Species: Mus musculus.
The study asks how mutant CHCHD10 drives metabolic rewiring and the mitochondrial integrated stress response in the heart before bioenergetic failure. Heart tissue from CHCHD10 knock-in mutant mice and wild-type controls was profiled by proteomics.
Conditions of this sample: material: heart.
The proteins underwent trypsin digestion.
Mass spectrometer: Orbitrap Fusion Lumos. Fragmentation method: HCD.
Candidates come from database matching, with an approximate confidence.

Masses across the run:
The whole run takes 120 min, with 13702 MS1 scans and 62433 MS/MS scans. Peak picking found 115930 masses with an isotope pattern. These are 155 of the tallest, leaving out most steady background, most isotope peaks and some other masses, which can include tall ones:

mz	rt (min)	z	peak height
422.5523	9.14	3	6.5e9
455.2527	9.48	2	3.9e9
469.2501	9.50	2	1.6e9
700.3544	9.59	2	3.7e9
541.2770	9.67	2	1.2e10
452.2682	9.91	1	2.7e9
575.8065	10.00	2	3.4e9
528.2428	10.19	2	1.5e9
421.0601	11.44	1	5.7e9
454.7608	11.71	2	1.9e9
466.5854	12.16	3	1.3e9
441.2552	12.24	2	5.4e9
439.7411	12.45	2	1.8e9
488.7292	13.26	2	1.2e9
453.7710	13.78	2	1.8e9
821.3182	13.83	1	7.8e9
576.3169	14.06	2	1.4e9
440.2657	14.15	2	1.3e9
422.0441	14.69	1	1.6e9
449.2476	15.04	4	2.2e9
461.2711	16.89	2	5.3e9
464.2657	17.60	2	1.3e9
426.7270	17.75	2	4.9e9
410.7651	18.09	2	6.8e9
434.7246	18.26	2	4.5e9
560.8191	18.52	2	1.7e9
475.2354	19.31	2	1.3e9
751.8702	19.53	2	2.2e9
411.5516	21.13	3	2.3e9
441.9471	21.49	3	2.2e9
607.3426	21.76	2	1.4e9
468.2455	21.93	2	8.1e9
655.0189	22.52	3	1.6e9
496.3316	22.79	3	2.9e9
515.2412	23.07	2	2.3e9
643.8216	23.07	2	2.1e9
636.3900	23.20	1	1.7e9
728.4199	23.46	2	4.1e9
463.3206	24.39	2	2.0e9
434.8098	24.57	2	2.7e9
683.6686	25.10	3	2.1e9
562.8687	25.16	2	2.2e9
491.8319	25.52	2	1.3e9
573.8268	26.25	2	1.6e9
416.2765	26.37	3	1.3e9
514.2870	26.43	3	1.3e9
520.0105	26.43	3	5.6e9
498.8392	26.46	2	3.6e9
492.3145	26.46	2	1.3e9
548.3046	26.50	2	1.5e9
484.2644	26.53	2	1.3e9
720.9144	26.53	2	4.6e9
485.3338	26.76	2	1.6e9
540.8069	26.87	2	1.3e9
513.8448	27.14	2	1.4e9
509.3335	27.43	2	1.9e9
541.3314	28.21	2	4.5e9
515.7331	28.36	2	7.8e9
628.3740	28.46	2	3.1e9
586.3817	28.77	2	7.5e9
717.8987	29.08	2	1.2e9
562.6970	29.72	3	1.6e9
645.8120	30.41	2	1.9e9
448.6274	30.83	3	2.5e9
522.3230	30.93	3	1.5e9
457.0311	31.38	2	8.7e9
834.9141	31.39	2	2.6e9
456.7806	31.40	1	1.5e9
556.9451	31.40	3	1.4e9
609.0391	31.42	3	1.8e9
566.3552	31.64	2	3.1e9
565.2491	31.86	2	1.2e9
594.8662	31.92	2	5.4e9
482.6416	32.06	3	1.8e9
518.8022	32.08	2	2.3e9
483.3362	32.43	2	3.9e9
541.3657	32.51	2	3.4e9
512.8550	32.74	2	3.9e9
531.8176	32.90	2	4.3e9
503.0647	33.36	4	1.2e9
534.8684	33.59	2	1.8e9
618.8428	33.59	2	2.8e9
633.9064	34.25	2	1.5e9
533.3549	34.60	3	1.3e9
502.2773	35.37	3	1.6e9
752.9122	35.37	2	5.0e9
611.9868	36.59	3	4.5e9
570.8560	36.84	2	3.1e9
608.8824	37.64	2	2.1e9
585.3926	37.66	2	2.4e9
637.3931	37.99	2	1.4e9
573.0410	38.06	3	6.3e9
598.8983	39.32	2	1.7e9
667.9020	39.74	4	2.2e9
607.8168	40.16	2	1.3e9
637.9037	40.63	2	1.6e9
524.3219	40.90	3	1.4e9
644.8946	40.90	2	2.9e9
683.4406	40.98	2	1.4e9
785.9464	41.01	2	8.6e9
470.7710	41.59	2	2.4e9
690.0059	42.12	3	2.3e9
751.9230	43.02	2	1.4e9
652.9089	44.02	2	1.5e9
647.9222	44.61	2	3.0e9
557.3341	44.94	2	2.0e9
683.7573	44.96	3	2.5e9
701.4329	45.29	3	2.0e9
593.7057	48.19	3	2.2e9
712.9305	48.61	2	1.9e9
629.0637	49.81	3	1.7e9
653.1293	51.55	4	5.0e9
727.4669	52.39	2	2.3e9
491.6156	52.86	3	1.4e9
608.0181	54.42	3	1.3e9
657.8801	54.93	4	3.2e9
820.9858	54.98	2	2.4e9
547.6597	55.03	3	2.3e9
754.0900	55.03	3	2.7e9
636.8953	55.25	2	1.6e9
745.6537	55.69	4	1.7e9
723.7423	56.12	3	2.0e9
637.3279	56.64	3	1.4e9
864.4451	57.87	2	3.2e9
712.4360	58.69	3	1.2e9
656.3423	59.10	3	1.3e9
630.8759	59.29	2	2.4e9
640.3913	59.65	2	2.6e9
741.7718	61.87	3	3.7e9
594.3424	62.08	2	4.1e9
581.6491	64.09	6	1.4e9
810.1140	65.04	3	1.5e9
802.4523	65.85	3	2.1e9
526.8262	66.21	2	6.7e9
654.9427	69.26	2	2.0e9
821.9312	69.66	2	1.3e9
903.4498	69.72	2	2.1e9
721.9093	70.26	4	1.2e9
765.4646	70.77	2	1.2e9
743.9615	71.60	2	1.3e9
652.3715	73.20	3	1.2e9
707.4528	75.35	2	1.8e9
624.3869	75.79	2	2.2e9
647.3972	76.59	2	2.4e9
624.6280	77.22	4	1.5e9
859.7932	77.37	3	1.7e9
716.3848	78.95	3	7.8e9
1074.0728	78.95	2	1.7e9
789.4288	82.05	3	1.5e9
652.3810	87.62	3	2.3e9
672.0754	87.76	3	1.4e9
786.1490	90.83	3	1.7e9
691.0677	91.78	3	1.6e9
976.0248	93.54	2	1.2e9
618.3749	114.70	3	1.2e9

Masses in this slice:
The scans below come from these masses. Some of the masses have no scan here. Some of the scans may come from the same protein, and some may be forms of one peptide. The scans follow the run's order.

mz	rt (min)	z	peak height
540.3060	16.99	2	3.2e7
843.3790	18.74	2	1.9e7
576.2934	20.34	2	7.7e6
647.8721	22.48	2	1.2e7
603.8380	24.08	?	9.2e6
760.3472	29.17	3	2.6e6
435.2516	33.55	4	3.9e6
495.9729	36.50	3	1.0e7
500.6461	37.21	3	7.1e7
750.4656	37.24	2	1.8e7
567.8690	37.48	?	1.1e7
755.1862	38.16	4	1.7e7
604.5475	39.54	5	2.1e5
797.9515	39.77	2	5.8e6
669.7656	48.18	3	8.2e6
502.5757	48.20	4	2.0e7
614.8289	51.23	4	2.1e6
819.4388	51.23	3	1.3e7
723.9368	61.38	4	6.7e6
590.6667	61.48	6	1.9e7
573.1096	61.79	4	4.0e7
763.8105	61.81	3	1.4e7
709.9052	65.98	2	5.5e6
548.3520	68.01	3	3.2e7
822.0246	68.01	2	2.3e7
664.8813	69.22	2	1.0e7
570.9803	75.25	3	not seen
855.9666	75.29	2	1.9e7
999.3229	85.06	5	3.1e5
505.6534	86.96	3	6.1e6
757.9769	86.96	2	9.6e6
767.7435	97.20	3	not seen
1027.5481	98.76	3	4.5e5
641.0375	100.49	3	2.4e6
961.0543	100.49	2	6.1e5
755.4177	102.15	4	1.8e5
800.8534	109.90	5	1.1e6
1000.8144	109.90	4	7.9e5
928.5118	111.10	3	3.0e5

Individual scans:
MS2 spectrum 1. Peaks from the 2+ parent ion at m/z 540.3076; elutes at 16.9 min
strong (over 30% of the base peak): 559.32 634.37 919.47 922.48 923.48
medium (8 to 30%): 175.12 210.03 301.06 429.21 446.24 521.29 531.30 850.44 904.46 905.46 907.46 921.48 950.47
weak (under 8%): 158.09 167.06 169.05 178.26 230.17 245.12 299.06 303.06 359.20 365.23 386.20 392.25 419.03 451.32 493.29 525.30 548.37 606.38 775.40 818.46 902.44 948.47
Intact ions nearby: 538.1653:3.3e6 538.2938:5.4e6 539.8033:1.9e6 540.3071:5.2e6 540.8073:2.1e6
Assigned peaks: y1+ 175.12; y4+ 446.24; y5+ 559.32; b1+ 392.25; b2+ 521.29; b3+ 634.37; b5+ 818.46; y1-NH3+ 158.09; y2-NH3+ 245.12; y4-NH3+ 429.21; a2+ 493.29; a3+ 606.38; p-H2O++ 531.30
Possible identities:
  [+304.2071]-SELPSSR (0.99)
Source protein: Echinoderm microtubule-associated protein-like 2 (Eml2, Q7TNG5)

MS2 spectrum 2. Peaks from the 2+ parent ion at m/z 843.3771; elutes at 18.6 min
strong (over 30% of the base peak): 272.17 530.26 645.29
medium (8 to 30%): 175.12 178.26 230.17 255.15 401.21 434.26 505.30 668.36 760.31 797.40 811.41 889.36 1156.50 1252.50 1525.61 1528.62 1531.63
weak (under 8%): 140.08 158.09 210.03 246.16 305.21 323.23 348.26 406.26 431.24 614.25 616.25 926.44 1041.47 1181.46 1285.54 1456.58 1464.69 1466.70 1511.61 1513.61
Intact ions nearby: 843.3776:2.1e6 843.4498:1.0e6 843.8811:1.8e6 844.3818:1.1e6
Assigned peaks: y1+ 175.12; y2+ 272.17; y3+ 401.21; y4+ 530.26; y5+ 645.29; y6+ 760.31; y7+ 889.36; y9+ 1181.46; y10+ 1252.50; b1+ 434.26; b2+ 505.30; b3+ 668.36; b4+ 797.40; b5+ 926.44; b6+ 1041.47; b7+ 1156.50; b8+ 1285.54; y1-NH3+ 158.09; y2-NH3+ 255.15; a1+ 406.26; cleaved tag 305.21
Possible identities:
  [+304.2071]-EAYEEDDEEPR (0.99)
Source protein: DnaJ homolog subfamily A member 4 (Dnaja4, Q9JMC3)

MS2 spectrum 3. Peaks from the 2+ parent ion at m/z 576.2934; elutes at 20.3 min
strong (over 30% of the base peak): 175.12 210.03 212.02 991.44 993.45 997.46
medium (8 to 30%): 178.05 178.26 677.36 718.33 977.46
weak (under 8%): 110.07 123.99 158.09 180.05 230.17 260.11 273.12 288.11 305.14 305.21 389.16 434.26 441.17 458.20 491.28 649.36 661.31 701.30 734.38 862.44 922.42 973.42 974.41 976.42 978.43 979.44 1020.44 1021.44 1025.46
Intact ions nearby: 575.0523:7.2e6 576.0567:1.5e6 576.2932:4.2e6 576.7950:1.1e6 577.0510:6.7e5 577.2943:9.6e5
Assigned peaks: y1+ 175.12; y5+ 661.31; y6+ 718.33; b1+ 434.26; b2+ 491.28; b3+ 677.36; b4+ 734.38; b5+ 862.44; b6+ 977.46; y1-NH3+ 158.09; y2-NH3+ 273.12; y4-NH3+ 458.20; y6-NH3+ 701.30; a3+ 649.36; cleaved tag 305.21
Possible identities:
  [+304.2071]-EGWGQDR (0.99)
Source protein: Microtubule-associated protein tau (Mapt, P10637)

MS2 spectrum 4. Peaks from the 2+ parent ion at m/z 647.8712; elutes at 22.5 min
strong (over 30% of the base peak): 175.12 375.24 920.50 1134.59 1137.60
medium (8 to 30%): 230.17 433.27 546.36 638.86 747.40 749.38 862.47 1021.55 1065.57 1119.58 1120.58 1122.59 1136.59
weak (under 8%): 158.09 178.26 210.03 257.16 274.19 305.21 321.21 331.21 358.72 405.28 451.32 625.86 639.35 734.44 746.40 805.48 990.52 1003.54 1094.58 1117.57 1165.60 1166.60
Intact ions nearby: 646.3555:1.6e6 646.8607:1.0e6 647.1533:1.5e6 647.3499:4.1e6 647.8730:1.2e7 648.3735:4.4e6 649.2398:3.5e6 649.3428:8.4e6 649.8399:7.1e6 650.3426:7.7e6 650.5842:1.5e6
Assigned peaks: y1+ 175.12; y2+ 274.19; y3+ 375.24; y7+ 749.38; y8+ 862.47; b1+ 433.27; b2+ 546.36; b4+ 734.44; b5+ 805.48; b6+ 920.50; b7+ 1021.55; y1-NH3+ 158.09; y2-NH3+ 257.16; b7-H2O+ 1003.54; a1+ 405.28; p-H2O++ 638.86; p-NH3++ 639.35; cleaved tag 305.21
Possible identities:
  [+304.2071]-QITSADTVR (0.99)
Source protein: Echinoderm microtubule-associated protein-like 2 (Eml2, Q7TNG5)

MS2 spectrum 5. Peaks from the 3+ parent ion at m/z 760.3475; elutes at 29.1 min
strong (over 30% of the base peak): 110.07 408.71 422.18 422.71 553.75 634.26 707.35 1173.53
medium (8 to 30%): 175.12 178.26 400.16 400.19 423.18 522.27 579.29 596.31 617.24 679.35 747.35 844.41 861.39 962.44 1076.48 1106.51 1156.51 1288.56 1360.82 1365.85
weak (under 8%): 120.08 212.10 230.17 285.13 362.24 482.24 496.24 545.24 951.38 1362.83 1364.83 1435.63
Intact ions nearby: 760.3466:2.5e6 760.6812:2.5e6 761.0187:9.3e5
Assigned peaks: y1+ 175.12; y3+ 422.18; y5+ 634.26; y6+ 747.35; y7+ 861.39; y8+ 962.44; y9+ 1076.48; y10+ 1173.53; y11+ 1288.56; y12+ 1435.63; b1+ 362.24; b2+ 522.27; b3+ 579.29; b4+ 707.35; b5+ 844.41; b5++ 422.71; b6++ 496.24; b7+ 1106.51; b7++ 553.75; y5-NH3+ 617.24; y10-NH3+ 1156.51; b7-NH3++ 545.24; a4+ 679.35; int PN 212.10; int HF 285.13; int HFD 400.16; immonium H 110.07; immonium F 120.08
Possible identities:
  [+304.2071]-GC[+57.0215]GQHFDPNTNLPDSC[+57.0215]R (0.99)
Source protein: Integrin beta-1-binding protein 2 (Itgb1bp2, Q9R000)

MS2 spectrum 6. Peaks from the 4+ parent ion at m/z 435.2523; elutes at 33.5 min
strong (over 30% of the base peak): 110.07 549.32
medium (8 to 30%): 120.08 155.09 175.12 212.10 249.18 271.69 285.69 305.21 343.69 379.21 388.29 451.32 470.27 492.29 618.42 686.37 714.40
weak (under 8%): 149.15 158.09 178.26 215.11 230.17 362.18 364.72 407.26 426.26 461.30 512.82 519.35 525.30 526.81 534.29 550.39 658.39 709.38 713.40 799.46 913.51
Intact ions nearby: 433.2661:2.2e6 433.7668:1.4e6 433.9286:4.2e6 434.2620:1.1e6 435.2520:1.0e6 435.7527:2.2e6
Assigned peaks: y1+ 175.12; y3+ 379.21; y4+ 492.29; y5+ 549.32; y6+ 686.37; y6++ 343.69; y7+ 799.46; y8+ 913.51; y10++ 534.29; b2++ 285.69; b4++ 364.72; b6++ 470.27; b7++ 526.81; y1-NH3+ 158.09; y2-NH3+ 215.11; y3-NH3+ 362.18; int PN 212.10; immonium H 110.07; immonium F 120.08; cleaved tag 305.21
Possible identities:
  HK[+304.2071]TGPNLHGLFGR (0.99)
Source protein: Cytochrome c, somatic (Cycs, P62897)

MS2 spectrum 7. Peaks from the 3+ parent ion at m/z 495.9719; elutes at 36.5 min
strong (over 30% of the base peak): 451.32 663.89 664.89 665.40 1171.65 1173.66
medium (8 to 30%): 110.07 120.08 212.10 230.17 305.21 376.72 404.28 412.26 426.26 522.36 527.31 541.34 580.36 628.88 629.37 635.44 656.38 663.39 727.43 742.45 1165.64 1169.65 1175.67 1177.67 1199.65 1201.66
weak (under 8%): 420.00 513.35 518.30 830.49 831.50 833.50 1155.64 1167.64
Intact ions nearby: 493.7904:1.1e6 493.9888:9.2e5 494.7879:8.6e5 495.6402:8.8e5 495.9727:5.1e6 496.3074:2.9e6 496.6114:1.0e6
Assigned peaks: y1+ 451.32; y2+ 580.36; y3+ 727.43; b6++ 518.30; b3-NH3+ 629.37; b4-NH3+ 742.45; immonium F 120.08; cleaved tag 305.21
Possible identities:
  [+304.2071]-RQGLFEK[+304.2071] (0.99)
Source protein: Echinoderm microtubule-associated protein-like 2 (Eml2, Q7TNG5)

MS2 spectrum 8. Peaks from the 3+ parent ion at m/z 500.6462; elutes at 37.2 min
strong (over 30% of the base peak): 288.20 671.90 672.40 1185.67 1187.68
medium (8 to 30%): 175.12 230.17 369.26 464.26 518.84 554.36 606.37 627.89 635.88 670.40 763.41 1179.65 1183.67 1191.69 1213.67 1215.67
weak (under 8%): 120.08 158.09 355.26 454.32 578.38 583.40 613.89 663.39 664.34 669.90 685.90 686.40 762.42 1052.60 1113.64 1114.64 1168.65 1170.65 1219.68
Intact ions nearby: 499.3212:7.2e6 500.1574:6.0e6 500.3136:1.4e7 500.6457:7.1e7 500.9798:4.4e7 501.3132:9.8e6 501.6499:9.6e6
Assigned peaks: y1+ 175.12; y4+ 464.26; y6+ 664.34; y7+ 763.41; b1++ 369.26; b3++ 454.32; b4++ 518.84; b5++ 554.36; b6++ 627.89; y1-NH3+ 158.09; immonium F 120.08
Possible identities:
  [+304.2071]-K[+304.2071]VAEAFAR (0.99)
Source protein: Glycerol-3-phosphate dehydrogenase [NAD(+)], cytoplasmic (Gpd1, P13707)

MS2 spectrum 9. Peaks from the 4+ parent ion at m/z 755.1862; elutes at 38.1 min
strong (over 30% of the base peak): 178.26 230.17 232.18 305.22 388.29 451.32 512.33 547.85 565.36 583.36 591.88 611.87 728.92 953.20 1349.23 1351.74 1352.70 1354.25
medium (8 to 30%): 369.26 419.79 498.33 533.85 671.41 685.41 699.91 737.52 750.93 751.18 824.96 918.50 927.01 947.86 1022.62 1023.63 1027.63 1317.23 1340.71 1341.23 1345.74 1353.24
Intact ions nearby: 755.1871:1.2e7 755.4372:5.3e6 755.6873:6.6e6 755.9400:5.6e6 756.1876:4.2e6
Assigned peaks: y1+ 451.32; y2+ 565.36; y5++ 591.88; y7++ 699.91; y9++ 824.96; y11++ 927.01; b1+ 737.52; b1++ 369.26; b2++ 419.79; b4++ 512.33; b5++ 547.85; b6++ 583.36; b7++ 611.87; b8++ 685.41; b9++ 728.92; b12++ 918.50; p-NH3++++ 750.93; cleaved tag 305.22; p-NH3++++ isotope 751.18
Possible identities:
  [+304.2071]-K[+304.2071]TGQAAGFSYTDANK[+304.2071]NK[+304.2071] (0.99)
Source protein: Cytochrome c, somatic (Cycs, P62897)

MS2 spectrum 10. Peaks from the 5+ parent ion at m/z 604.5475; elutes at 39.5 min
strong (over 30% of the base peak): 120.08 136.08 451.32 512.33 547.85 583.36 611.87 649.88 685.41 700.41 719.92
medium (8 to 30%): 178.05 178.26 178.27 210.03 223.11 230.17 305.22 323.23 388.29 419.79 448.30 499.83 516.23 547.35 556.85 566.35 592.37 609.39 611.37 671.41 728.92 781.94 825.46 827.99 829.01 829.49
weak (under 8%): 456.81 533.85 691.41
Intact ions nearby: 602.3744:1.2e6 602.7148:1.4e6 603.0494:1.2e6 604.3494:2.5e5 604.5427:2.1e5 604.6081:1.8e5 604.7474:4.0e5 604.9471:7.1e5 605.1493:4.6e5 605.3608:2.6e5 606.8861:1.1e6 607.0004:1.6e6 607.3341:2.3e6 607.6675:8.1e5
Relative to scan 9, this peptide measures about 0.99 Da heavier. Shared peaks include that scan's b2++, b4++, b5++, b6++, b7++, b8++, b9++ and y1+. Moved by the same mass, divided by the ion's charge: scan 9's y2+ to 566.35, y5++ to 592.37, y7++ to 700.41, y9++ to 825.46.
Assigned peaks: y1+ 451.32; y2+ 566.35; y3++ 499.83; y4++ 556.85; y5++ 592.37; y6++ 649.88; y7++ 700.41; y8++ 781.94; y9++ 825.46; b2++ 419.79; b3++ 448.30; b4++ 512.33; b5++ 547.85; b6++ 583.36; b7++ 611.87; b8++ 685.41; b9++ 728.92; y7-H2O++ 691.41; b9-H2O++ 719.92; immonium F 120.08; immonium Y 136.08; cleaved tag 305.22
Possible identities:
  [+304.2071]-K[+304.2071]TGQAAGFSYTDANK[+304.2071]N[+0.9840]K[+304.2071] (0.99)
Source protein: Cytochrome c, somatic (Cycs, P62897)

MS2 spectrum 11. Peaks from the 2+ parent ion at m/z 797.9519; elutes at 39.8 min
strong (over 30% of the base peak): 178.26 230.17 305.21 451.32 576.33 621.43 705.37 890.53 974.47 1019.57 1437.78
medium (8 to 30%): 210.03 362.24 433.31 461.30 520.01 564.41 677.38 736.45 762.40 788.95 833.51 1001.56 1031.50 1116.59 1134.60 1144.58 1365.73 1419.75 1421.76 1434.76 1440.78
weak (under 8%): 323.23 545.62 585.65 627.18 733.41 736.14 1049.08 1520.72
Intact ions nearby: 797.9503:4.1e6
Assigned peaks: y1+ 451.32; y2+ 564.41; y3+ 621.43; y4+ 736.45; y5+ 833.51; y6+ 890.53; y7+ 1019.57; y8+ 1134.60; b1+ 362.24; b2+ 461.30; b3+ 576.33; b4+ 705.37; b5+ 762.40; b7+ 974.47; b8+ 1031.50; b9+ 1144.58; y7-H2O+ 1001.56; y8-H2O+ 1116.59; a2+ 433.31; a4+ 677.38; p-H2O++ 788.95; cleaved tag 305.21
Possible identities:
  [+304.2071]-GVDEGPN[+0.9840]GLK[+304.2071] (0.99)
Source protein: Glycerol-3-phosphate dehydrogenase [NAD(+)], cytoplasmic (Gpd1, P13707)

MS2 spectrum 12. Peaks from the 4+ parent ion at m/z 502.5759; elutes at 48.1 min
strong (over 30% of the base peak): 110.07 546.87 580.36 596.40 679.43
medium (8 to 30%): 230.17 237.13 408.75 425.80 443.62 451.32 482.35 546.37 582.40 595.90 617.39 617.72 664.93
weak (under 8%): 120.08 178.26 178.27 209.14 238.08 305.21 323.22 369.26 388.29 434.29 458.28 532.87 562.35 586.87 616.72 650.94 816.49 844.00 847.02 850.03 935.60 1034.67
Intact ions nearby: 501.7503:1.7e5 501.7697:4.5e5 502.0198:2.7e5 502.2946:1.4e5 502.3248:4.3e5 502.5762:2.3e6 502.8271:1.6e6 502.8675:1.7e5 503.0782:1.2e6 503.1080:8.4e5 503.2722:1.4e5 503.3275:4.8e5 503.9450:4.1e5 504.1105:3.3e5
Assigned peaks: y1+ 451.32; y2+ 580.36; y3+ 679.43; y4+ 816.49; y4++ 408.75; y5++ 458.28; b1++ 369.26; b2++ 425.80; b3++ 482.35; b4++ 546.87; b5++ 596.40; b6++ 664.93; b6+++ 443.62; y1-NH3+ 434.29; y2-H2O+ 562.35; int VH-CO 209.14; int VH 237.13; immonium H 110.07; cleaved tag 305.21
Possible identities:
  [+304.2071]-K[+304.2071]IIEVHVEK[+304.2071] (0.99)
Source protein: DnaJ homolog subfamily A member 4 (Dnaja4, Q9JMC3)

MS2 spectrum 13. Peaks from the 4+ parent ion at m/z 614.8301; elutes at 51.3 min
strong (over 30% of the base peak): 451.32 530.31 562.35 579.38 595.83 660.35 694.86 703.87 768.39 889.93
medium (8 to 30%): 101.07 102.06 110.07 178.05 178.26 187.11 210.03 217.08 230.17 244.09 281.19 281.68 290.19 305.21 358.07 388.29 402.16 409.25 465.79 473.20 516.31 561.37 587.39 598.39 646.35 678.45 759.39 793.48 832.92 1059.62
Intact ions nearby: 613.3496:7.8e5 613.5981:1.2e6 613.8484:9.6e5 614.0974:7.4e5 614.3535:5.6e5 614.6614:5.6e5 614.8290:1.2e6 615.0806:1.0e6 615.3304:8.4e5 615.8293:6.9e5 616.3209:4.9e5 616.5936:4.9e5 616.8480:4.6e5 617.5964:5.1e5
Assigned peaks: y1+ 451.32; y2+ 579.38; y2++ 290.19; y3+ 678.45; y4+ 793.48; b5++ 409.25; b6++ 465.79; b7+ 1059.62; b7++ 530.31; b8++ 595.83; b9++ 660.35; b10++ 703.87; b11++ 768.39; b13++ 889.93; y2-H2O+ 561.37; y2-NH3+ 562.35; y2-NH3++ 281.68; b10-H2O++ 694.86; b11-H2O++ 759.39; int ES 217.08; int QD 244.09; immonium Q 101.07; immonium E 102.06; cleaved tag 305.21
Possible identities:
  [+304.2071]-RGDALIEMESEQDVQK[+304.2071] (0.99)
Source protein: G-rich sequence factor 1 (Grsf1, Q8C5Q4)

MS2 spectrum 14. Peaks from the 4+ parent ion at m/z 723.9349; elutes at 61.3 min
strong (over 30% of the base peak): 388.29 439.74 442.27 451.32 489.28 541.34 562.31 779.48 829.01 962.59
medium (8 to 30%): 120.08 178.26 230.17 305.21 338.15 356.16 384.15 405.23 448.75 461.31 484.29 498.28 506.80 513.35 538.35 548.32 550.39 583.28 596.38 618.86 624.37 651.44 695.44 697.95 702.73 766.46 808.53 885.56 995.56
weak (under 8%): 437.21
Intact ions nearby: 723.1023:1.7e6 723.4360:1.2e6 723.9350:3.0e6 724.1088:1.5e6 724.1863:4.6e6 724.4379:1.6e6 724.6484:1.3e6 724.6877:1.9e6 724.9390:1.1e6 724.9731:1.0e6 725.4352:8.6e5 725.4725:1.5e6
Assigned peaks: y1+ 451.32; y2+ 538.35; y3+ 651.44; y4+ 766.46; y6+ 962.59; y7++ 697.95; y8++ 779.48; y9++ 829.01; y10++ 885.56; b1+ 442.27; b2+ 541.34; b6++ 405.23; b7++ 448.75; b8+ 995.56; b8++ 498.28; b9++ 562.31; b10++ 618.86; b7-H2O++ 439.74; b8-H2O++ 489.28; a2+ 513.35; int PGGGS 356.16; int YK[+304.2071] 596.38; int VYK[+304.2071] 695.44; int IVYK[+304.2071] 808.53; cleaved tag 305.21
Possible identities:
  [+304.2071]-HVPGGGSVQIVYK[+304.2071]PVDLSK[+304.2071] (0.99)
Source protein: Microtubule-associated protein tau (Mapt, P10637)

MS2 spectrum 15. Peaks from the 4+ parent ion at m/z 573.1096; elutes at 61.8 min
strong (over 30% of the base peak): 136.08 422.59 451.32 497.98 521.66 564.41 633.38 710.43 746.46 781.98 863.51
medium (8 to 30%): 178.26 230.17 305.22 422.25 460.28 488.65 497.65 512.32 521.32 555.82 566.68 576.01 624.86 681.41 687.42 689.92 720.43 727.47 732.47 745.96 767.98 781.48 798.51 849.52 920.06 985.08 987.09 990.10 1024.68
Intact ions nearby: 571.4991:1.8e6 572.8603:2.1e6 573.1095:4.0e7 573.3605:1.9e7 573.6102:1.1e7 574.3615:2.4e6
Assigned peaks: y1+ 451.32; y2+ 564.41; y3+ 727.47; y4+ 798.51; y6+ 1024.68; b6++ 633.38; b6+++ 422.59; b7++ 689.92; b7+++ 460.28; b8++ 746.46; b8+++ 497.98; b9++ 781.98; b9+++ 521.66; b10++ 863.51; b10+++ 576.01; b11++ 920.06; y4-NH3+ 781.48; b6-NH3++ 624.86; b7-NH3++ 681.41; immonium Y 136.08; cleaved tag 305.22
Possible identities:
  [+304.2071]-K[+304.2071]GERADLIAYLK[+304.2071] (0.99)
Source protein: Cytochrome c, somatic (Cycs, P62897)

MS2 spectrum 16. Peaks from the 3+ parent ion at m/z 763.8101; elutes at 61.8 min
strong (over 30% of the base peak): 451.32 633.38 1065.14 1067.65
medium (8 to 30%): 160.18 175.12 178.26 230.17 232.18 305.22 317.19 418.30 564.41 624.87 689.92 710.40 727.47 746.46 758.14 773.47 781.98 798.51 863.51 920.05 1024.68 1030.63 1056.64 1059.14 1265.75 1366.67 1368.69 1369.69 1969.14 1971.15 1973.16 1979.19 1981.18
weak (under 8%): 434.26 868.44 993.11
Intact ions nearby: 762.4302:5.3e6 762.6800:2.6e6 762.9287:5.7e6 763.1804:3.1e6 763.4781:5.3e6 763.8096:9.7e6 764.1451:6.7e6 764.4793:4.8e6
Same neutral mass as scan 15, at another charge and at about the same time. The peaks in common include scan 15's b9++, b10++, b11++, y1+, y2+, y3+, y4+ and y6+.
Assigned peaks: y1+ 451.32; y2+ 564.41; y3+ 727.47; y4+ 798.51; y6+ 1024.68; b6+ 1265.75; b6++ 633.38; b7++ 689.92; b8++ 746.46; b9++ 781.98; b10++ 863.51; b11++ 920.05; b6-NH3++ 624.87; b9-NH3++ 773.47; p-NH3+++ 758.14; cleaved tag 305.22
Possible identities:
  [+304.2071]-K[+304.2071]GERADLIAYLK[+304.2071] (0.99)
Source protein: Cytochrome c, somatic (Cycs, P62897)

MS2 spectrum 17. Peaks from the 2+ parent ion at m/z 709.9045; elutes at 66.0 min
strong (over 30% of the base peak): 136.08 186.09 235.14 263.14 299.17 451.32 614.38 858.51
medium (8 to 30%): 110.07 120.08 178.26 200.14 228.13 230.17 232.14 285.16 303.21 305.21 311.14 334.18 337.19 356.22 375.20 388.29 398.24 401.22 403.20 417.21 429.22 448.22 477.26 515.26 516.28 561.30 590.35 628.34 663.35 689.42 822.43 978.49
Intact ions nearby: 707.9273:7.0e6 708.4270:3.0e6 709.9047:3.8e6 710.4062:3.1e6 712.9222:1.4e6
Assigned peaks: y1+ 451.32; y2+ 614.38; y4+ 858.51; b2+ 263.14; b3+ 334.18; b4+ 448.22; b5+ 561.30; a2+ 235.14; int AN 186.09; int NL-CO 200.14; int NL 228.13; int VAN 285.16; int ANL 299.17; int NLF 375.20; int VANL 398.24; immonium F 120.08; immonium Y 136.08; cleaved tag 305.21
Possible identities:
  YVANLFPYK[+304.2071] (0.99)
Source protein: Inorganic pyrophosphatase (Ppa1, Q9D819)

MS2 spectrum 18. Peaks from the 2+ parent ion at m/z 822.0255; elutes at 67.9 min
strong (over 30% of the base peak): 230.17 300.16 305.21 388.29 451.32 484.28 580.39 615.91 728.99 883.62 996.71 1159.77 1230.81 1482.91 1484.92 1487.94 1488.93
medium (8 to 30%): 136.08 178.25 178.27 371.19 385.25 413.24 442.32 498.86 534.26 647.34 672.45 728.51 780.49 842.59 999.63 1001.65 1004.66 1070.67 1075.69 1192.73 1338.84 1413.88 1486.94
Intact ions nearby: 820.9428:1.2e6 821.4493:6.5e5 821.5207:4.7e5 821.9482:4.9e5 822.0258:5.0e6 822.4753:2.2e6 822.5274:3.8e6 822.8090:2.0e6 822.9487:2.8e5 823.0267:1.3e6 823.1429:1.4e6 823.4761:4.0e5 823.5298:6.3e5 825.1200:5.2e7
Assigned peaks: y1+ 451.32; y2+ 883.62; y3+ 996.71; y4+ 1159.77; y4++ 580.39; y5+ 1230.81; y5++ 615.91; y6++ 672.45; y7++ 728.99; b3+ 300.16; b4+ 413.24; b5+ 484.28; b6+ 647.34; b8+ 1192.73; a4+ 385.25; int AYLK[+304.2071] 780.49; immonium Y 136.08; cleaved tag 305.21
Possible identities:
  ADLIAYLK[+304.2071]K[+304.2071] (0.99)
Source protein: Cytochrome c, somatic (Cycs, P62897)

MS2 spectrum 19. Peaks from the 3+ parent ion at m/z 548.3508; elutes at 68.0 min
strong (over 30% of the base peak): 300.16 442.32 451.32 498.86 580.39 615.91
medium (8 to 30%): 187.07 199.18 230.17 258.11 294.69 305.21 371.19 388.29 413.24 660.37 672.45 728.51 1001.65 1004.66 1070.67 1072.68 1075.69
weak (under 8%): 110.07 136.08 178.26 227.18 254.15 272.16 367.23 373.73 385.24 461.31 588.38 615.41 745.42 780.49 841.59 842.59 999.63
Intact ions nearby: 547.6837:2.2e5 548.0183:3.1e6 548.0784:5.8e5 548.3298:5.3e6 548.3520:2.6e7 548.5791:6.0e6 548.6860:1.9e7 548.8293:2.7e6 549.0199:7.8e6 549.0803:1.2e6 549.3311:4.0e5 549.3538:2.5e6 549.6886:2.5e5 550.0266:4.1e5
Same neutral mass as scan 18, at another charge and at about the same time. The peaks in common include scan 18's b3+, b4+, y1+, y4++, y5++ and y6++.
Assigned peaks: y1+ 451.32; y2++ 442.32; y3++ 498.86; y4++ 580.39; y5++ 615.91; y6++ 672.45; b2+ 187.07; b3+ 300.16; b4+ 413.24; a3+ 272.16; a4+ 385.24; int LI-CO 199.18; int LI 227.18; int AYLK[+304.2071] 780.49; immonium Y 136.08; cleaved tag 305.21
Possible identities:
  ADLIAYLK[+304.2071]K[+304.2071] (0.99)
Source protein: Cytochrome c, somatic (Cycs, P62897)

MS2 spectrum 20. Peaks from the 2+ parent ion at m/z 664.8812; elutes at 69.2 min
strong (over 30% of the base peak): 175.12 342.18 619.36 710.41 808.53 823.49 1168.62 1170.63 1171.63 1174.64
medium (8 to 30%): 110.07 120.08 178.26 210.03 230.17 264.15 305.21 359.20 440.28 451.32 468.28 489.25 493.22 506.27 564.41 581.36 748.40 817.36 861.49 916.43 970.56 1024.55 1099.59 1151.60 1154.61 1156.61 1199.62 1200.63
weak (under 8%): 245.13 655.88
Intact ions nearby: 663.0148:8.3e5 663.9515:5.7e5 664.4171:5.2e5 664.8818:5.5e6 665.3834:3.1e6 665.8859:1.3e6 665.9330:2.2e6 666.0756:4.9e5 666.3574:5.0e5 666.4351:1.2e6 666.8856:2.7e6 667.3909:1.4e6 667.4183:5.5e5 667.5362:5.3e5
Assigned peaks: y1+ 175.12; y3+ 359.20; y4+ 506.27; y5+ 619.36; y6+ 748.40; y7+ 861.49; b1+ 468.28; b2+ 581.36; b3+ 710.41; b4+ 823.49; b5+ 970.56; y2-NH3+ 245.13; y3-NH3+ 342.18; y4-NH3+ 489.25; a1+ 440.28; p-H2O++ 655.88; immonium F 120.08; cleaved tag 305.21
Possible identities:
  [+304.2071]-YIEIFPSR (0.99)
Source protein: G-rich sequence factor 1 (Grsf1, Q8C5Q4)

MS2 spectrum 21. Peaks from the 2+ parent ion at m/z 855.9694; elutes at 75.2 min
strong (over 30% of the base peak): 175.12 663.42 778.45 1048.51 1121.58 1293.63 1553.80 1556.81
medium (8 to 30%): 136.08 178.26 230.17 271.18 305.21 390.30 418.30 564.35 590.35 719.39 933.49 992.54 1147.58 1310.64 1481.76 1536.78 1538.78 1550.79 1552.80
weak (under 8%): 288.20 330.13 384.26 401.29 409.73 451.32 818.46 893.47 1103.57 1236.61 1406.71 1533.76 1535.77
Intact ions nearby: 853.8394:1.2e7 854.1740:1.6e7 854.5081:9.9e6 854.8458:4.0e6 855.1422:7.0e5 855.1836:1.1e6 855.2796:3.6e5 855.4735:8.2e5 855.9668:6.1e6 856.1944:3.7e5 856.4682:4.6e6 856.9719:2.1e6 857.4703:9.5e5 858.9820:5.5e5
Assigned peaks: y1+ 175.12; y2+ 288.20; y3+ 401.29; y4+ 564.35; y5+ 663.42; y6+ 778.45; y7+ 893.47; y8+ 992.54; y9+ 1121.58; y10+ 1236.61; y11+ 1293.63; b1+ 418.30; b3+ 590.35; b4+ 719.39; b5+ 818.46; b6+ 933.49; b7+ 1048.51; b8+ 1147.58; b9+ 1310.64; y2-NH3+ 271.18; y3-NH3+ 384.26; y9-H2O+ 1103.57; a1+ 390.30; int VDD 330.13; immonium Y 136.08; cleaved tag 305.21
Possible identities:
  [+304.2071]-LGDEVDDVYLIR (0.99)
Source protein: G-rich sequence factor 1 (Grsf1, Q8C5Q4)

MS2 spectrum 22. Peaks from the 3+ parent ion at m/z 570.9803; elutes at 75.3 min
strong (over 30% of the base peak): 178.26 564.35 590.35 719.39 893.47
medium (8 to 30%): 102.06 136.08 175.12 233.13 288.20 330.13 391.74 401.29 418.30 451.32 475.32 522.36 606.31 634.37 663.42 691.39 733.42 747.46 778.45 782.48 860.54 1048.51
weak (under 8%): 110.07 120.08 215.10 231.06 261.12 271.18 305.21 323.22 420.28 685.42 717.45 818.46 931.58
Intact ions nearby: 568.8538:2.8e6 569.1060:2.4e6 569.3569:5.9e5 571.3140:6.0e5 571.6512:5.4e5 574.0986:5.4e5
The same neutral mass as scan 21, at another charge and at about the same time. The peaks in common include that scan's b7+, y1+, y2+, y3+, y4+, y5+, y6+ and y7+.
Assigned peaks: y1+ 175.12; y2+ 288.20; y3+ 401.29; y4+ 564.35; y5+ 663.42; y6+ 778.45; y7+ 893.47; b1+ 418.30; b2+ 475.32; b3+ 590.35; b4+ 719.39; b5+ 818.46; b7+ 1048.51; y2-NH3+ 271.18; a4+ 691.39; int VD 215.10; int DD 231.06; int VDD 330.13; immonium E 102.06; immonium Y 136.08; cleaved tag 305.21
Possible identities:
  [+304.2071]-LGDEVDDVYLIR (0.99)
Source protein: G-rich sequence factor 1 (Grsf1, Q8C5Q4)

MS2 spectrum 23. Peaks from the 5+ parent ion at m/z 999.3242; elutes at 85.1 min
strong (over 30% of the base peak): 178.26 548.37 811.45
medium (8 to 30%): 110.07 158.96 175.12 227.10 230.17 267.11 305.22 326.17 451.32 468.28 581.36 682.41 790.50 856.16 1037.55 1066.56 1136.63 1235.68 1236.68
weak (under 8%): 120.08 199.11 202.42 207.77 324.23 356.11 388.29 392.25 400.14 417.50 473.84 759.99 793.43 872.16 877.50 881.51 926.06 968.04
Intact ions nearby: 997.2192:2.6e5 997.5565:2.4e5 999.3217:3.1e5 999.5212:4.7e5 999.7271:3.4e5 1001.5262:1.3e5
Assigned peaks: y1+ 451.32; y2+ 548.37; y4+ 790.50; b1+ 468.28; b2+ 581.36; b3+ 682.41; b4+ 811.45; b6+ 1037.55; b8+ 1235.68; b4-H2O+ 793.43; int EP-CO 199.11; int EP 227.10; int EH 267.11; int PEV 326.17; immonium H 110.07; immonium F 120.08; cleaved tag 305.22; b8+ isotope 1236.68
Possible identities:
  [+304.2071]-YITEPEVVFEEHEVNEDIRPM[+15.9949]TAFESDK[+304.2071]EIELPK[+304.2071] as its M+1 isotope (0.70)
  [+304.2071]-YITEPEVVFEEH[+15.9949]EVNEDIRPMTAFESDK[+304.2071]EIELPK[+304.2071] as its M+1 isotope (0.10)
  [+304.2071]-YITEPEVVFEEHEVNEDIRP[+15.9949]MTAFESDK[+304.2071]EIELPK[+304.2071] as its M+1 isotope (0.05)
Positional isomers that this scan does not fully resolve.
Source protein: G-rich sequence factor 1 (Grsf1, Q8C5Q4)

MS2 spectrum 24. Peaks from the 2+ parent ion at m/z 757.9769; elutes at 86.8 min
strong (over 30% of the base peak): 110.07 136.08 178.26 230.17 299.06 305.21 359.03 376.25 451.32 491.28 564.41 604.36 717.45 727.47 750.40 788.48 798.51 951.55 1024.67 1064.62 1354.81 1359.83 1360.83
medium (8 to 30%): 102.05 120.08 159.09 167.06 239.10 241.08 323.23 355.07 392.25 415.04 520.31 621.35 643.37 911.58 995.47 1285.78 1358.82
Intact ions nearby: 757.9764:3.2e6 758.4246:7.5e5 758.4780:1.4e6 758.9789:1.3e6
Against scan 16, the neutral mass is about 774.47 Da lighter. Recurring here: that scan's y1+, y2+, y3+, y4+ and y6+. Moved by the same mass: scan 16's b6+ to 491.28 (b2+ here).
Assigned peaks: y1+ 451.32; y2+ 564.41; y3+ 727.47; y4+ 798.51; y5+ 911.58; y6+ 1024.67; b1+ 376.25; b2+ 491.28; b3+ 604.36; b4+ 717.45; b5+ 788.48; b6+ 951.55; b7+ 1064.62; immonium Y 136.08; cleaved tag 305.21
Possible identities:
  [+304.2071]-ADLIAYLK[+304.2071] (0.99)
Source protein: Cytochrome c, somatic (Cycs, P62897)

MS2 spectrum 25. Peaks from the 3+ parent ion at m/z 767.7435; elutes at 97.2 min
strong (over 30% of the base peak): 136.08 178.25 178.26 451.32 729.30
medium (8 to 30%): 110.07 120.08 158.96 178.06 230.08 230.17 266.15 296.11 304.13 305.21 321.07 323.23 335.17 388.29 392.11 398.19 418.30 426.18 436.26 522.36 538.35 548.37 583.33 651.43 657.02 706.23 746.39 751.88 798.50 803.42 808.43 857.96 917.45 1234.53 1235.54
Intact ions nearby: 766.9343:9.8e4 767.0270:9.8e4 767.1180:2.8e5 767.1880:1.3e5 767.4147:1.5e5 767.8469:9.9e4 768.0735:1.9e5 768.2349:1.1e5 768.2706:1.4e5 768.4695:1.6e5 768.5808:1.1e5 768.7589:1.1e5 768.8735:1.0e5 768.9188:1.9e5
Assigned peaks: y1+ 451.32; y2+ 538.35; y3+ 651.43; y4+ 798.50; b1+ 436.26; b2+ 583.33; b3+ 746.39; b4+ 803.42; b5+ 917.45; b8+ 1234.53; immonium F 120.08; immonium Y 136.08; cleaved tag 305.21; b8+ isotope 1235.54
Possible identities:
  [+304.2071]-MFYGNSDDIGVFLSK[+304.2071] (0.99)
Source protein: Recombining binding protein suppressor of hairless (Rbpj, P31266)

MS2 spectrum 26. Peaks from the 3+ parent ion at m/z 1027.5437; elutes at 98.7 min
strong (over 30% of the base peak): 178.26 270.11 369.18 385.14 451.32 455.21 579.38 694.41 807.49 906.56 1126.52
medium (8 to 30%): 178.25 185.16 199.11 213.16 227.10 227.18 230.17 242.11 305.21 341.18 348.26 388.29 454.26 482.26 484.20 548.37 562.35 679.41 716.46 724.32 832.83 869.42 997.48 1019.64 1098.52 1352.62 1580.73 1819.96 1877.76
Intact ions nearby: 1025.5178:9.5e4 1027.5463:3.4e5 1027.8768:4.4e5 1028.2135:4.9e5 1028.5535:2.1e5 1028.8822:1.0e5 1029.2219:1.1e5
Assigned peaks: y1+ 451.32; y2+ 579.38; y3+ 694.41; y4+ 807.49; y5+ 906.56; y6+ 1019.64; b2+ 227.18; b8+ 869.42; b9+ 997.48; b10+ 1126.52; b12+ 1352.62; b14+ 1580.73; y2-NH3+ 562.35; a10+ 1098.52; int VI-CO 185.16; int EP-CO 199.11; int VI 213.16; int EP 227.10; int DPG 270.11; int PGDV 369.18; int DPGD 385.14; int PELD 455.21; int PGDVI 482.26; int QEPE 484.20; cleaved tag 305.21
Possible identities:
  ILFHGEGDQEPELDPGDVIIVLDQK[+304.2071] (0.99)
Source protein: DnaJ homolog subfamily A member 4 (Dnaja4, Q9JMC3)

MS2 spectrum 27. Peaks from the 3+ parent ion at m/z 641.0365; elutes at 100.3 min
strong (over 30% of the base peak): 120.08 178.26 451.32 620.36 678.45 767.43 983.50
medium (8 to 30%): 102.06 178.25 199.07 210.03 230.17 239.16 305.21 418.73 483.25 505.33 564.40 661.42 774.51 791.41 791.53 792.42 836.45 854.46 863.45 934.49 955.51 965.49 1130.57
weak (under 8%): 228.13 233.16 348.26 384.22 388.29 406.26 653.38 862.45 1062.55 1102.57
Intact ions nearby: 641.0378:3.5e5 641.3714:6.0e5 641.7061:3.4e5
Assigned peaks: y1+ 451.32; y2+ 564.40; y3+ 678.45; y4+ 791.53; b1+ 406.26; b2+ 505.33; b3+ 620.36; b4+ 767.43; b5+ 854.46; b6+ 983.50; b7+ 1130.57; y3-NH3+ 661.42; y4-NH3+ 774.51; b5-H2O+ 836.45; b6-H2O+ 965.49; a6+ 955.51; a7+ 1102.57; int LN 228.13; immonium E 102.06; immonium F 120.08; cleaved tag 305.21
Possible identities:
  [+304.2071]-TVDFSEFLNIK[+304.2071] (0.99)
Source protein: Integrin beta-1-binding protein 2 (Itgb1bp2, Q9R000)

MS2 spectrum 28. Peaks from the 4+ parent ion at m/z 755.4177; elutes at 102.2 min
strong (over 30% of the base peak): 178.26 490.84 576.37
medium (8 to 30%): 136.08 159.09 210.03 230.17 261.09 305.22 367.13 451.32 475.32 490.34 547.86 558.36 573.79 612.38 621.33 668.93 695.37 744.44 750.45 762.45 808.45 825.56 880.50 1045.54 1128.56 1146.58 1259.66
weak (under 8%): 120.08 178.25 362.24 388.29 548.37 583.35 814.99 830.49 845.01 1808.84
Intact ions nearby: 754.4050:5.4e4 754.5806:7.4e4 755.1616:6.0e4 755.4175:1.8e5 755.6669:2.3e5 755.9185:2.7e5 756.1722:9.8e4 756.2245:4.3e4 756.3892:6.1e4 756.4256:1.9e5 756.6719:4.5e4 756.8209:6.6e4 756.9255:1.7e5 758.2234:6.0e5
Assigned peaks: y1+ 451.32; y3++ 490.84; y4++ 547.86; y5++ 612.38; y6++ 668.93; y7++ 750.45; y8++ 814.99; y9++ 880.50; b1+ 362.24; b2+ 475.32; b3+ 576.37; b4+ 762.45; b7+ 1045.54; b8+ 1146.58; b9+ 1259.66; b3-H2O+ 558.36; b4-H2O+ 744.44; b8-H2O+ 1128.56; a3+ 548.37; int ME 261.09; immonium Y 136.08; immonium W 159.09; cleaved tag 305.22
Possible identities:
  [+304.2071]-GITWGED[-18.0106]TLMEYLENPK[+304.2071]K[+304.2071] (0.45)
  [+304.2071]-GITWGE[-18.0106]DTLMEYLENPK[+304.2071]K[+304.2071] (0.35)
  [+304.2071]-GITWGEDT[-18.0106]LMEYLENPK[+304.2071]K[+304.2071] (0.05)
Positional isomers that this scan does not fully resolve.
Source protein: Cytochrome c, somatic (Cycs, P62897)

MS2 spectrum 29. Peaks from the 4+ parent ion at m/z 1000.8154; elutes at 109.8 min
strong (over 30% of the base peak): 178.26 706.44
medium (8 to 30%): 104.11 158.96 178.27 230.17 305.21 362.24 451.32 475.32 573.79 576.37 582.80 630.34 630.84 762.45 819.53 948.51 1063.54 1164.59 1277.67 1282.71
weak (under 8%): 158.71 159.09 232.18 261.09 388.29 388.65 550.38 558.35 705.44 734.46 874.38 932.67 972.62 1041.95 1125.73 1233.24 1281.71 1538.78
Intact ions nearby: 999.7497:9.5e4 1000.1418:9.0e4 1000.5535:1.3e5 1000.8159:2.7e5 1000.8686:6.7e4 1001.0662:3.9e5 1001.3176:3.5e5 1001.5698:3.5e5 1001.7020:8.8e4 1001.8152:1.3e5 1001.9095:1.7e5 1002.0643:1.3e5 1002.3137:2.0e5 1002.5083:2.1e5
Assigned peaks: y1+ 451.32; y4+ 706.44; y5+ 819.53; y9++ 972.62; b1+ 362.24; b2+ 475.32; b3+ 576.37; b4+ 762.45; b6+ 948.51; b7+ 1063.54; b8+ 1164.59; b9+ 1277.67; b3-H2O+ 558.35; a4+ 734.46; int ME 261.09; int PK[+304.2071]K[+304.2071]Y 1125.73; immonium W 159.09; cleaved tag 305.21
Possible identities:
  [+304.2071]-GITWGEDTLMEYLENPK[+304.2071]K[+304.2071]YIPGTK[+304.2071] (0.99)
Source protein: Cytochrome c, somatic (Cycs, P62897)

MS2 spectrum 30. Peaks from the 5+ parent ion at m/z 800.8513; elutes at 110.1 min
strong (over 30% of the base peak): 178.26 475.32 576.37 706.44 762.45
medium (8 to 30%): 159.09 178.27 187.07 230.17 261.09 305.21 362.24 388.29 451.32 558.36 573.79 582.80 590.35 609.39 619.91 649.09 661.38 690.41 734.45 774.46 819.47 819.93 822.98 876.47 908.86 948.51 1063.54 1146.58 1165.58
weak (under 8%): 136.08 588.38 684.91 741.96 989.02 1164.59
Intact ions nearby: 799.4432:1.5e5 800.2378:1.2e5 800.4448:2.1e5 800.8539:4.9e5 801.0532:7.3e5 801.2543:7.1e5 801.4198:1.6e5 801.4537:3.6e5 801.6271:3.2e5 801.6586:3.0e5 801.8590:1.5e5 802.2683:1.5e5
Same neutral mass as scan 29, at another charge and at about the same time. Recurring here: scan 29's b2+, b3+, b4+, b6+, b7+, b8+, y1+ and y4+.
Assigned peaks: y1+ 451.32; y3+ 609.39; y4+ 706.44; b1+ 362.24; b2+ 475.32; b3+ 576.37; b4+ 762.45; b5+ 819.47; b6+ 948.51; b7+ 1063.54; b8+ 1164.59; b3-H2O+ 558.36; b8-H2O+ 1146.58; a4+ 734.45; int GE 187.07; int ME 261.09; immonium Y 136.08; immonium W 159.09; cleaved tag 305.21
Possible identities:
  [+304.2071]-GITWGEDTLMEYLENPK[+304.2071]K[+304.2071]YIPGTK[+304.2071] (0.90)
Source protein: Cytochrome c, somatic (Cycs, P62897)

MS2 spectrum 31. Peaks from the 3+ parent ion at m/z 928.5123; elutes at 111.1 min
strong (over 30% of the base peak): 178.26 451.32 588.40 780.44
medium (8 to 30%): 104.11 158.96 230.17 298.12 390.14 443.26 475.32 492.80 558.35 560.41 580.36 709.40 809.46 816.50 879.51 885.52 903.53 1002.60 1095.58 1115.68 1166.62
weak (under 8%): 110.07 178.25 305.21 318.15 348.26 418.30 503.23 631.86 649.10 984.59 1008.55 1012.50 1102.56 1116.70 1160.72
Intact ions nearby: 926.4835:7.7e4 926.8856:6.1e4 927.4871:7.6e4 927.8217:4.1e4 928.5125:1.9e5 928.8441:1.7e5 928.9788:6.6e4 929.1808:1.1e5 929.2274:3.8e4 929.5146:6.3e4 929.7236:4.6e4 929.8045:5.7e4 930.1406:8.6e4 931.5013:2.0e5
Assigned peaks: y1+ 451.32; y2+ 580.36; y3+ 709.40; y4+ 780.44; y5+ 879.51; y6+ 1008.55; y7+ 1095.58; y8+ 1166.62; b1+ 418.30; b2+ 475.32; b3+ 588.40; b5+ 816.50; b6+ 903.53; b7+ 1002.60; b8+ 1115.68; b6-H2O+ 885.52; b7-H2O+ 984.59; a3+ 560.41; int MSV 318.15; int M[+15.9949]GAN 390.14; cleaved tag 305.21
Possible identities:
  [+304.2071]-LGIPMSVLM[+15.9949]GANIASEVAEEK[+304.2071] (0.99)
Source protein: Glycerol-3-phosphate dehydrogenase [NAD(+)], cytoplasmic (Gpd1, P13707)

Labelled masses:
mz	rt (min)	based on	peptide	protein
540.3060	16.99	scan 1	[+304.2071]-SELPSSR	Eml2
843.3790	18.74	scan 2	[+304.2071]-EAYEEDDEEPR	Dnaja4
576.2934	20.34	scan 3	[+304.2071]-EGWGQDR	Mapt
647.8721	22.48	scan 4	[+304.2071]-QITSADTVR	Eml2
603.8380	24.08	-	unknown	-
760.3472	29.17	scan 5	[+304.2071]-GC[+57.0215]GQHFDPNTNLPDSC[+57.0215]R	Itgb1bp2
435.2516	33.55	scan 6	HK[+304.2071]TGPNLHGLFGR	Cycs
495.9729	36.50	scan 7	[+304.2071]-RQGLFEK[+304.2071]	Eml2
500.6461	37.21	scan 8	[+304.2071]-K[+304.2071]VAEAFAR	Gpd1
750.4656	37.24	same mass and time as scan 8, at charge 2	[+304.2071]-K[+304.2071]VAEAFAR	Gpd1
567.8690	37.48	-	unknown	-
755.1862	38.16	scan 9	[+304.2071]-K[+304.2071]TGQAAGFSYTDANK[+304.2071]NK[+304.2071]	Cycs
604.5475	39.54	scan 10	[+304.2071]-K[+304.2071]TGQAAGFSYTDANK[+304.2071]N[+0.9840]K[+304.2071]	Cycs
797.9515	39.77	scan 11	[+304.2071]-GVDEGPN[+0.9840]GLK[+304.2071]	Gpd1
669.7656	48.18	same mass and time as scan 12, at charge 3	[+304.2071]-K[+304.2071]IIEVHVEK[+304.2071]	Dnaja4
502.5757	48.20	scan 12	[+304.2071]-K[+304.2071]IIEVHVEK[+304.2071]	Dnaja4
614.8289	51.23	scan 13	[+304.2071]-RGDALIEMESEQDVQK[+304.2071]	Grsf1
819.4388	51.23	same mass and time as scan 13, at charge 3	[+304.2071]-RGDALIEMESEQDVQK[+304.2071]	Grsf1
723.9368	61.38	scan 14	[+304.2071]-HVPGGGSVQIVYK[+304.2071]PVDLSK[+304.2071]	Mapt
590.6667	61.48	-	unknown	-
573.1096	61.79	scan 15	[+304.2071]-K[+304.2071]GERADLIAYLK[+304.2071]	Cycs
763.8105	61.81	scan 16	[+304.2071]-K[+304.2071]GERADLIAYLK[+304.2071]	Cycs
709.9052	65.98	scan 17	YVANLFPYK[+304.2071]	Ppa1
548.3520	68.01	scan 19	ADLIAYLK[+304.2071]K[+304.2071]	Cycs
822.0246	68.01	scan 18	ADLIAYLK[+304.2071]K[+304.2071]	Cycs
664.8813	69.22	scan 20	[+304.2071]-YIEIFPSR	Grsf1
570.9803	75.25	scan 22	[+304.2071]-LGDEVDDVYLIR	Grsf1
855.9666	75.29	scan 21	[+304.2071]-LGDEVDDVYLIR	Grsf1
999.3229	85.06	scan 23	[+304.2071]-YITEPEVVFEEHEVNEDIRPM[+15.9949]TAFESDK[+304.2071]EIELPK[+304.2071] as its M+1 isotope (site uncertain)	Grsf1
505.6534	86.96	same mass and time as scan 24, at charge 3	[+304.2071]-ADLIAYLK[+304.2071]	Cycs
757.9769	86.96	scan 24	[+304.2071]-ADLIAYLK[+304.2071]	Cycs
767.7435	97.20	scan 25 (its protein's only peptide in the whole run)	[+304.2071]-MFYGNSDDIGVFLSK[+304.2071]	Rbpj (rests on one peptide)
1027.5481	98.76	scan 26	ILFHGEGDQEPELDPGDVIIVLDQK[+304.2071]	Dnaja4
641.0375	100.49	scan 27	[+304.2071]-TVDFSEFLNIK[+304.2071]	Itgb1bp2
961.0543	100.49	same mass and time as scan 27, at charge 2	[+304.2071]-TVDFSEFLNIK[+304.2071]	Itgb1bp2
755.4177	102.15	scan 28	[+304.2071]-GITWGED[-18.0106]TLMEYLENPK[+304.2071]K[+304.2071] (site uncertain)	Cycs
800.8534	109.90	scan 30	[+304.2071]-GITWGEDTLMEYLENPK[+304.2071]K[+304.2071]YIPGTK[+304.2071]	Cycs
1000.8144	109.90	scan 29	[+304.2071]-GITWGEDTLMEYLENPK[+304.2071]K[+304.2071]YIPGTK[+304.2071]	Cycs
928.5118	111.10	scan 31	[+304.2071]-LGIPMSVLM[+15.9949]GANIASEVAEEK[+304.2071]	Gpd1

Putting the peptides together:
- Scans 1, 4 and 7: 3 peptides of Echinoderm microtubule-associated protein-like 2 (Eml2, Q7TNG5). These scans cover residues 48-54, 242-248 and 540-548 of its 649 residues.
- Scans 2, 12 and 26: 3 peptides of DnaJ homolog subfamily A member 4 (Dnaja4, Q9JMC3). These scans cover residues 207-215, 223-247 and 379-389 of its 397 residues.
- Scans 3 and 14: 2 peptides of Microtubule-associated protein tau (Mapt, P10637). These scans cover residues 179-185 and 591-609 of its 733 residues.
- Scans 5 and 27: 2 peptides of Integrin beta-1-binding protein 2 (Itgb1bp2, Q9R000). These scans cover residues 9-25 and 47-57 of its 350 residues.
- Scans 6, 9, 10, 15, 16, 18, 19, 24, 28, 29 and 30: 7 peptides of Cytochrome c, somatic (Cycs, P62897). These scans cover residues 27-80 and 89-101 of its 105 residues.
- Scans 8, 11 and 31: 3 peptides of Glycerol-3-phosphate dehydrogenase [NAD(+)], cytoplasmic (Gpd1, P13707). These scans cover residues 121-130, 140-160 and 272-279 of its 349 residues.
- Scans 13, 20, 21, 22 and 23: 4 peptides of G-rich sequence factor 1 (Grsf1, Q8C5Q4). These scans cover residues 141-152, 192-207, 317-324 and 348-381 of its 479 residues.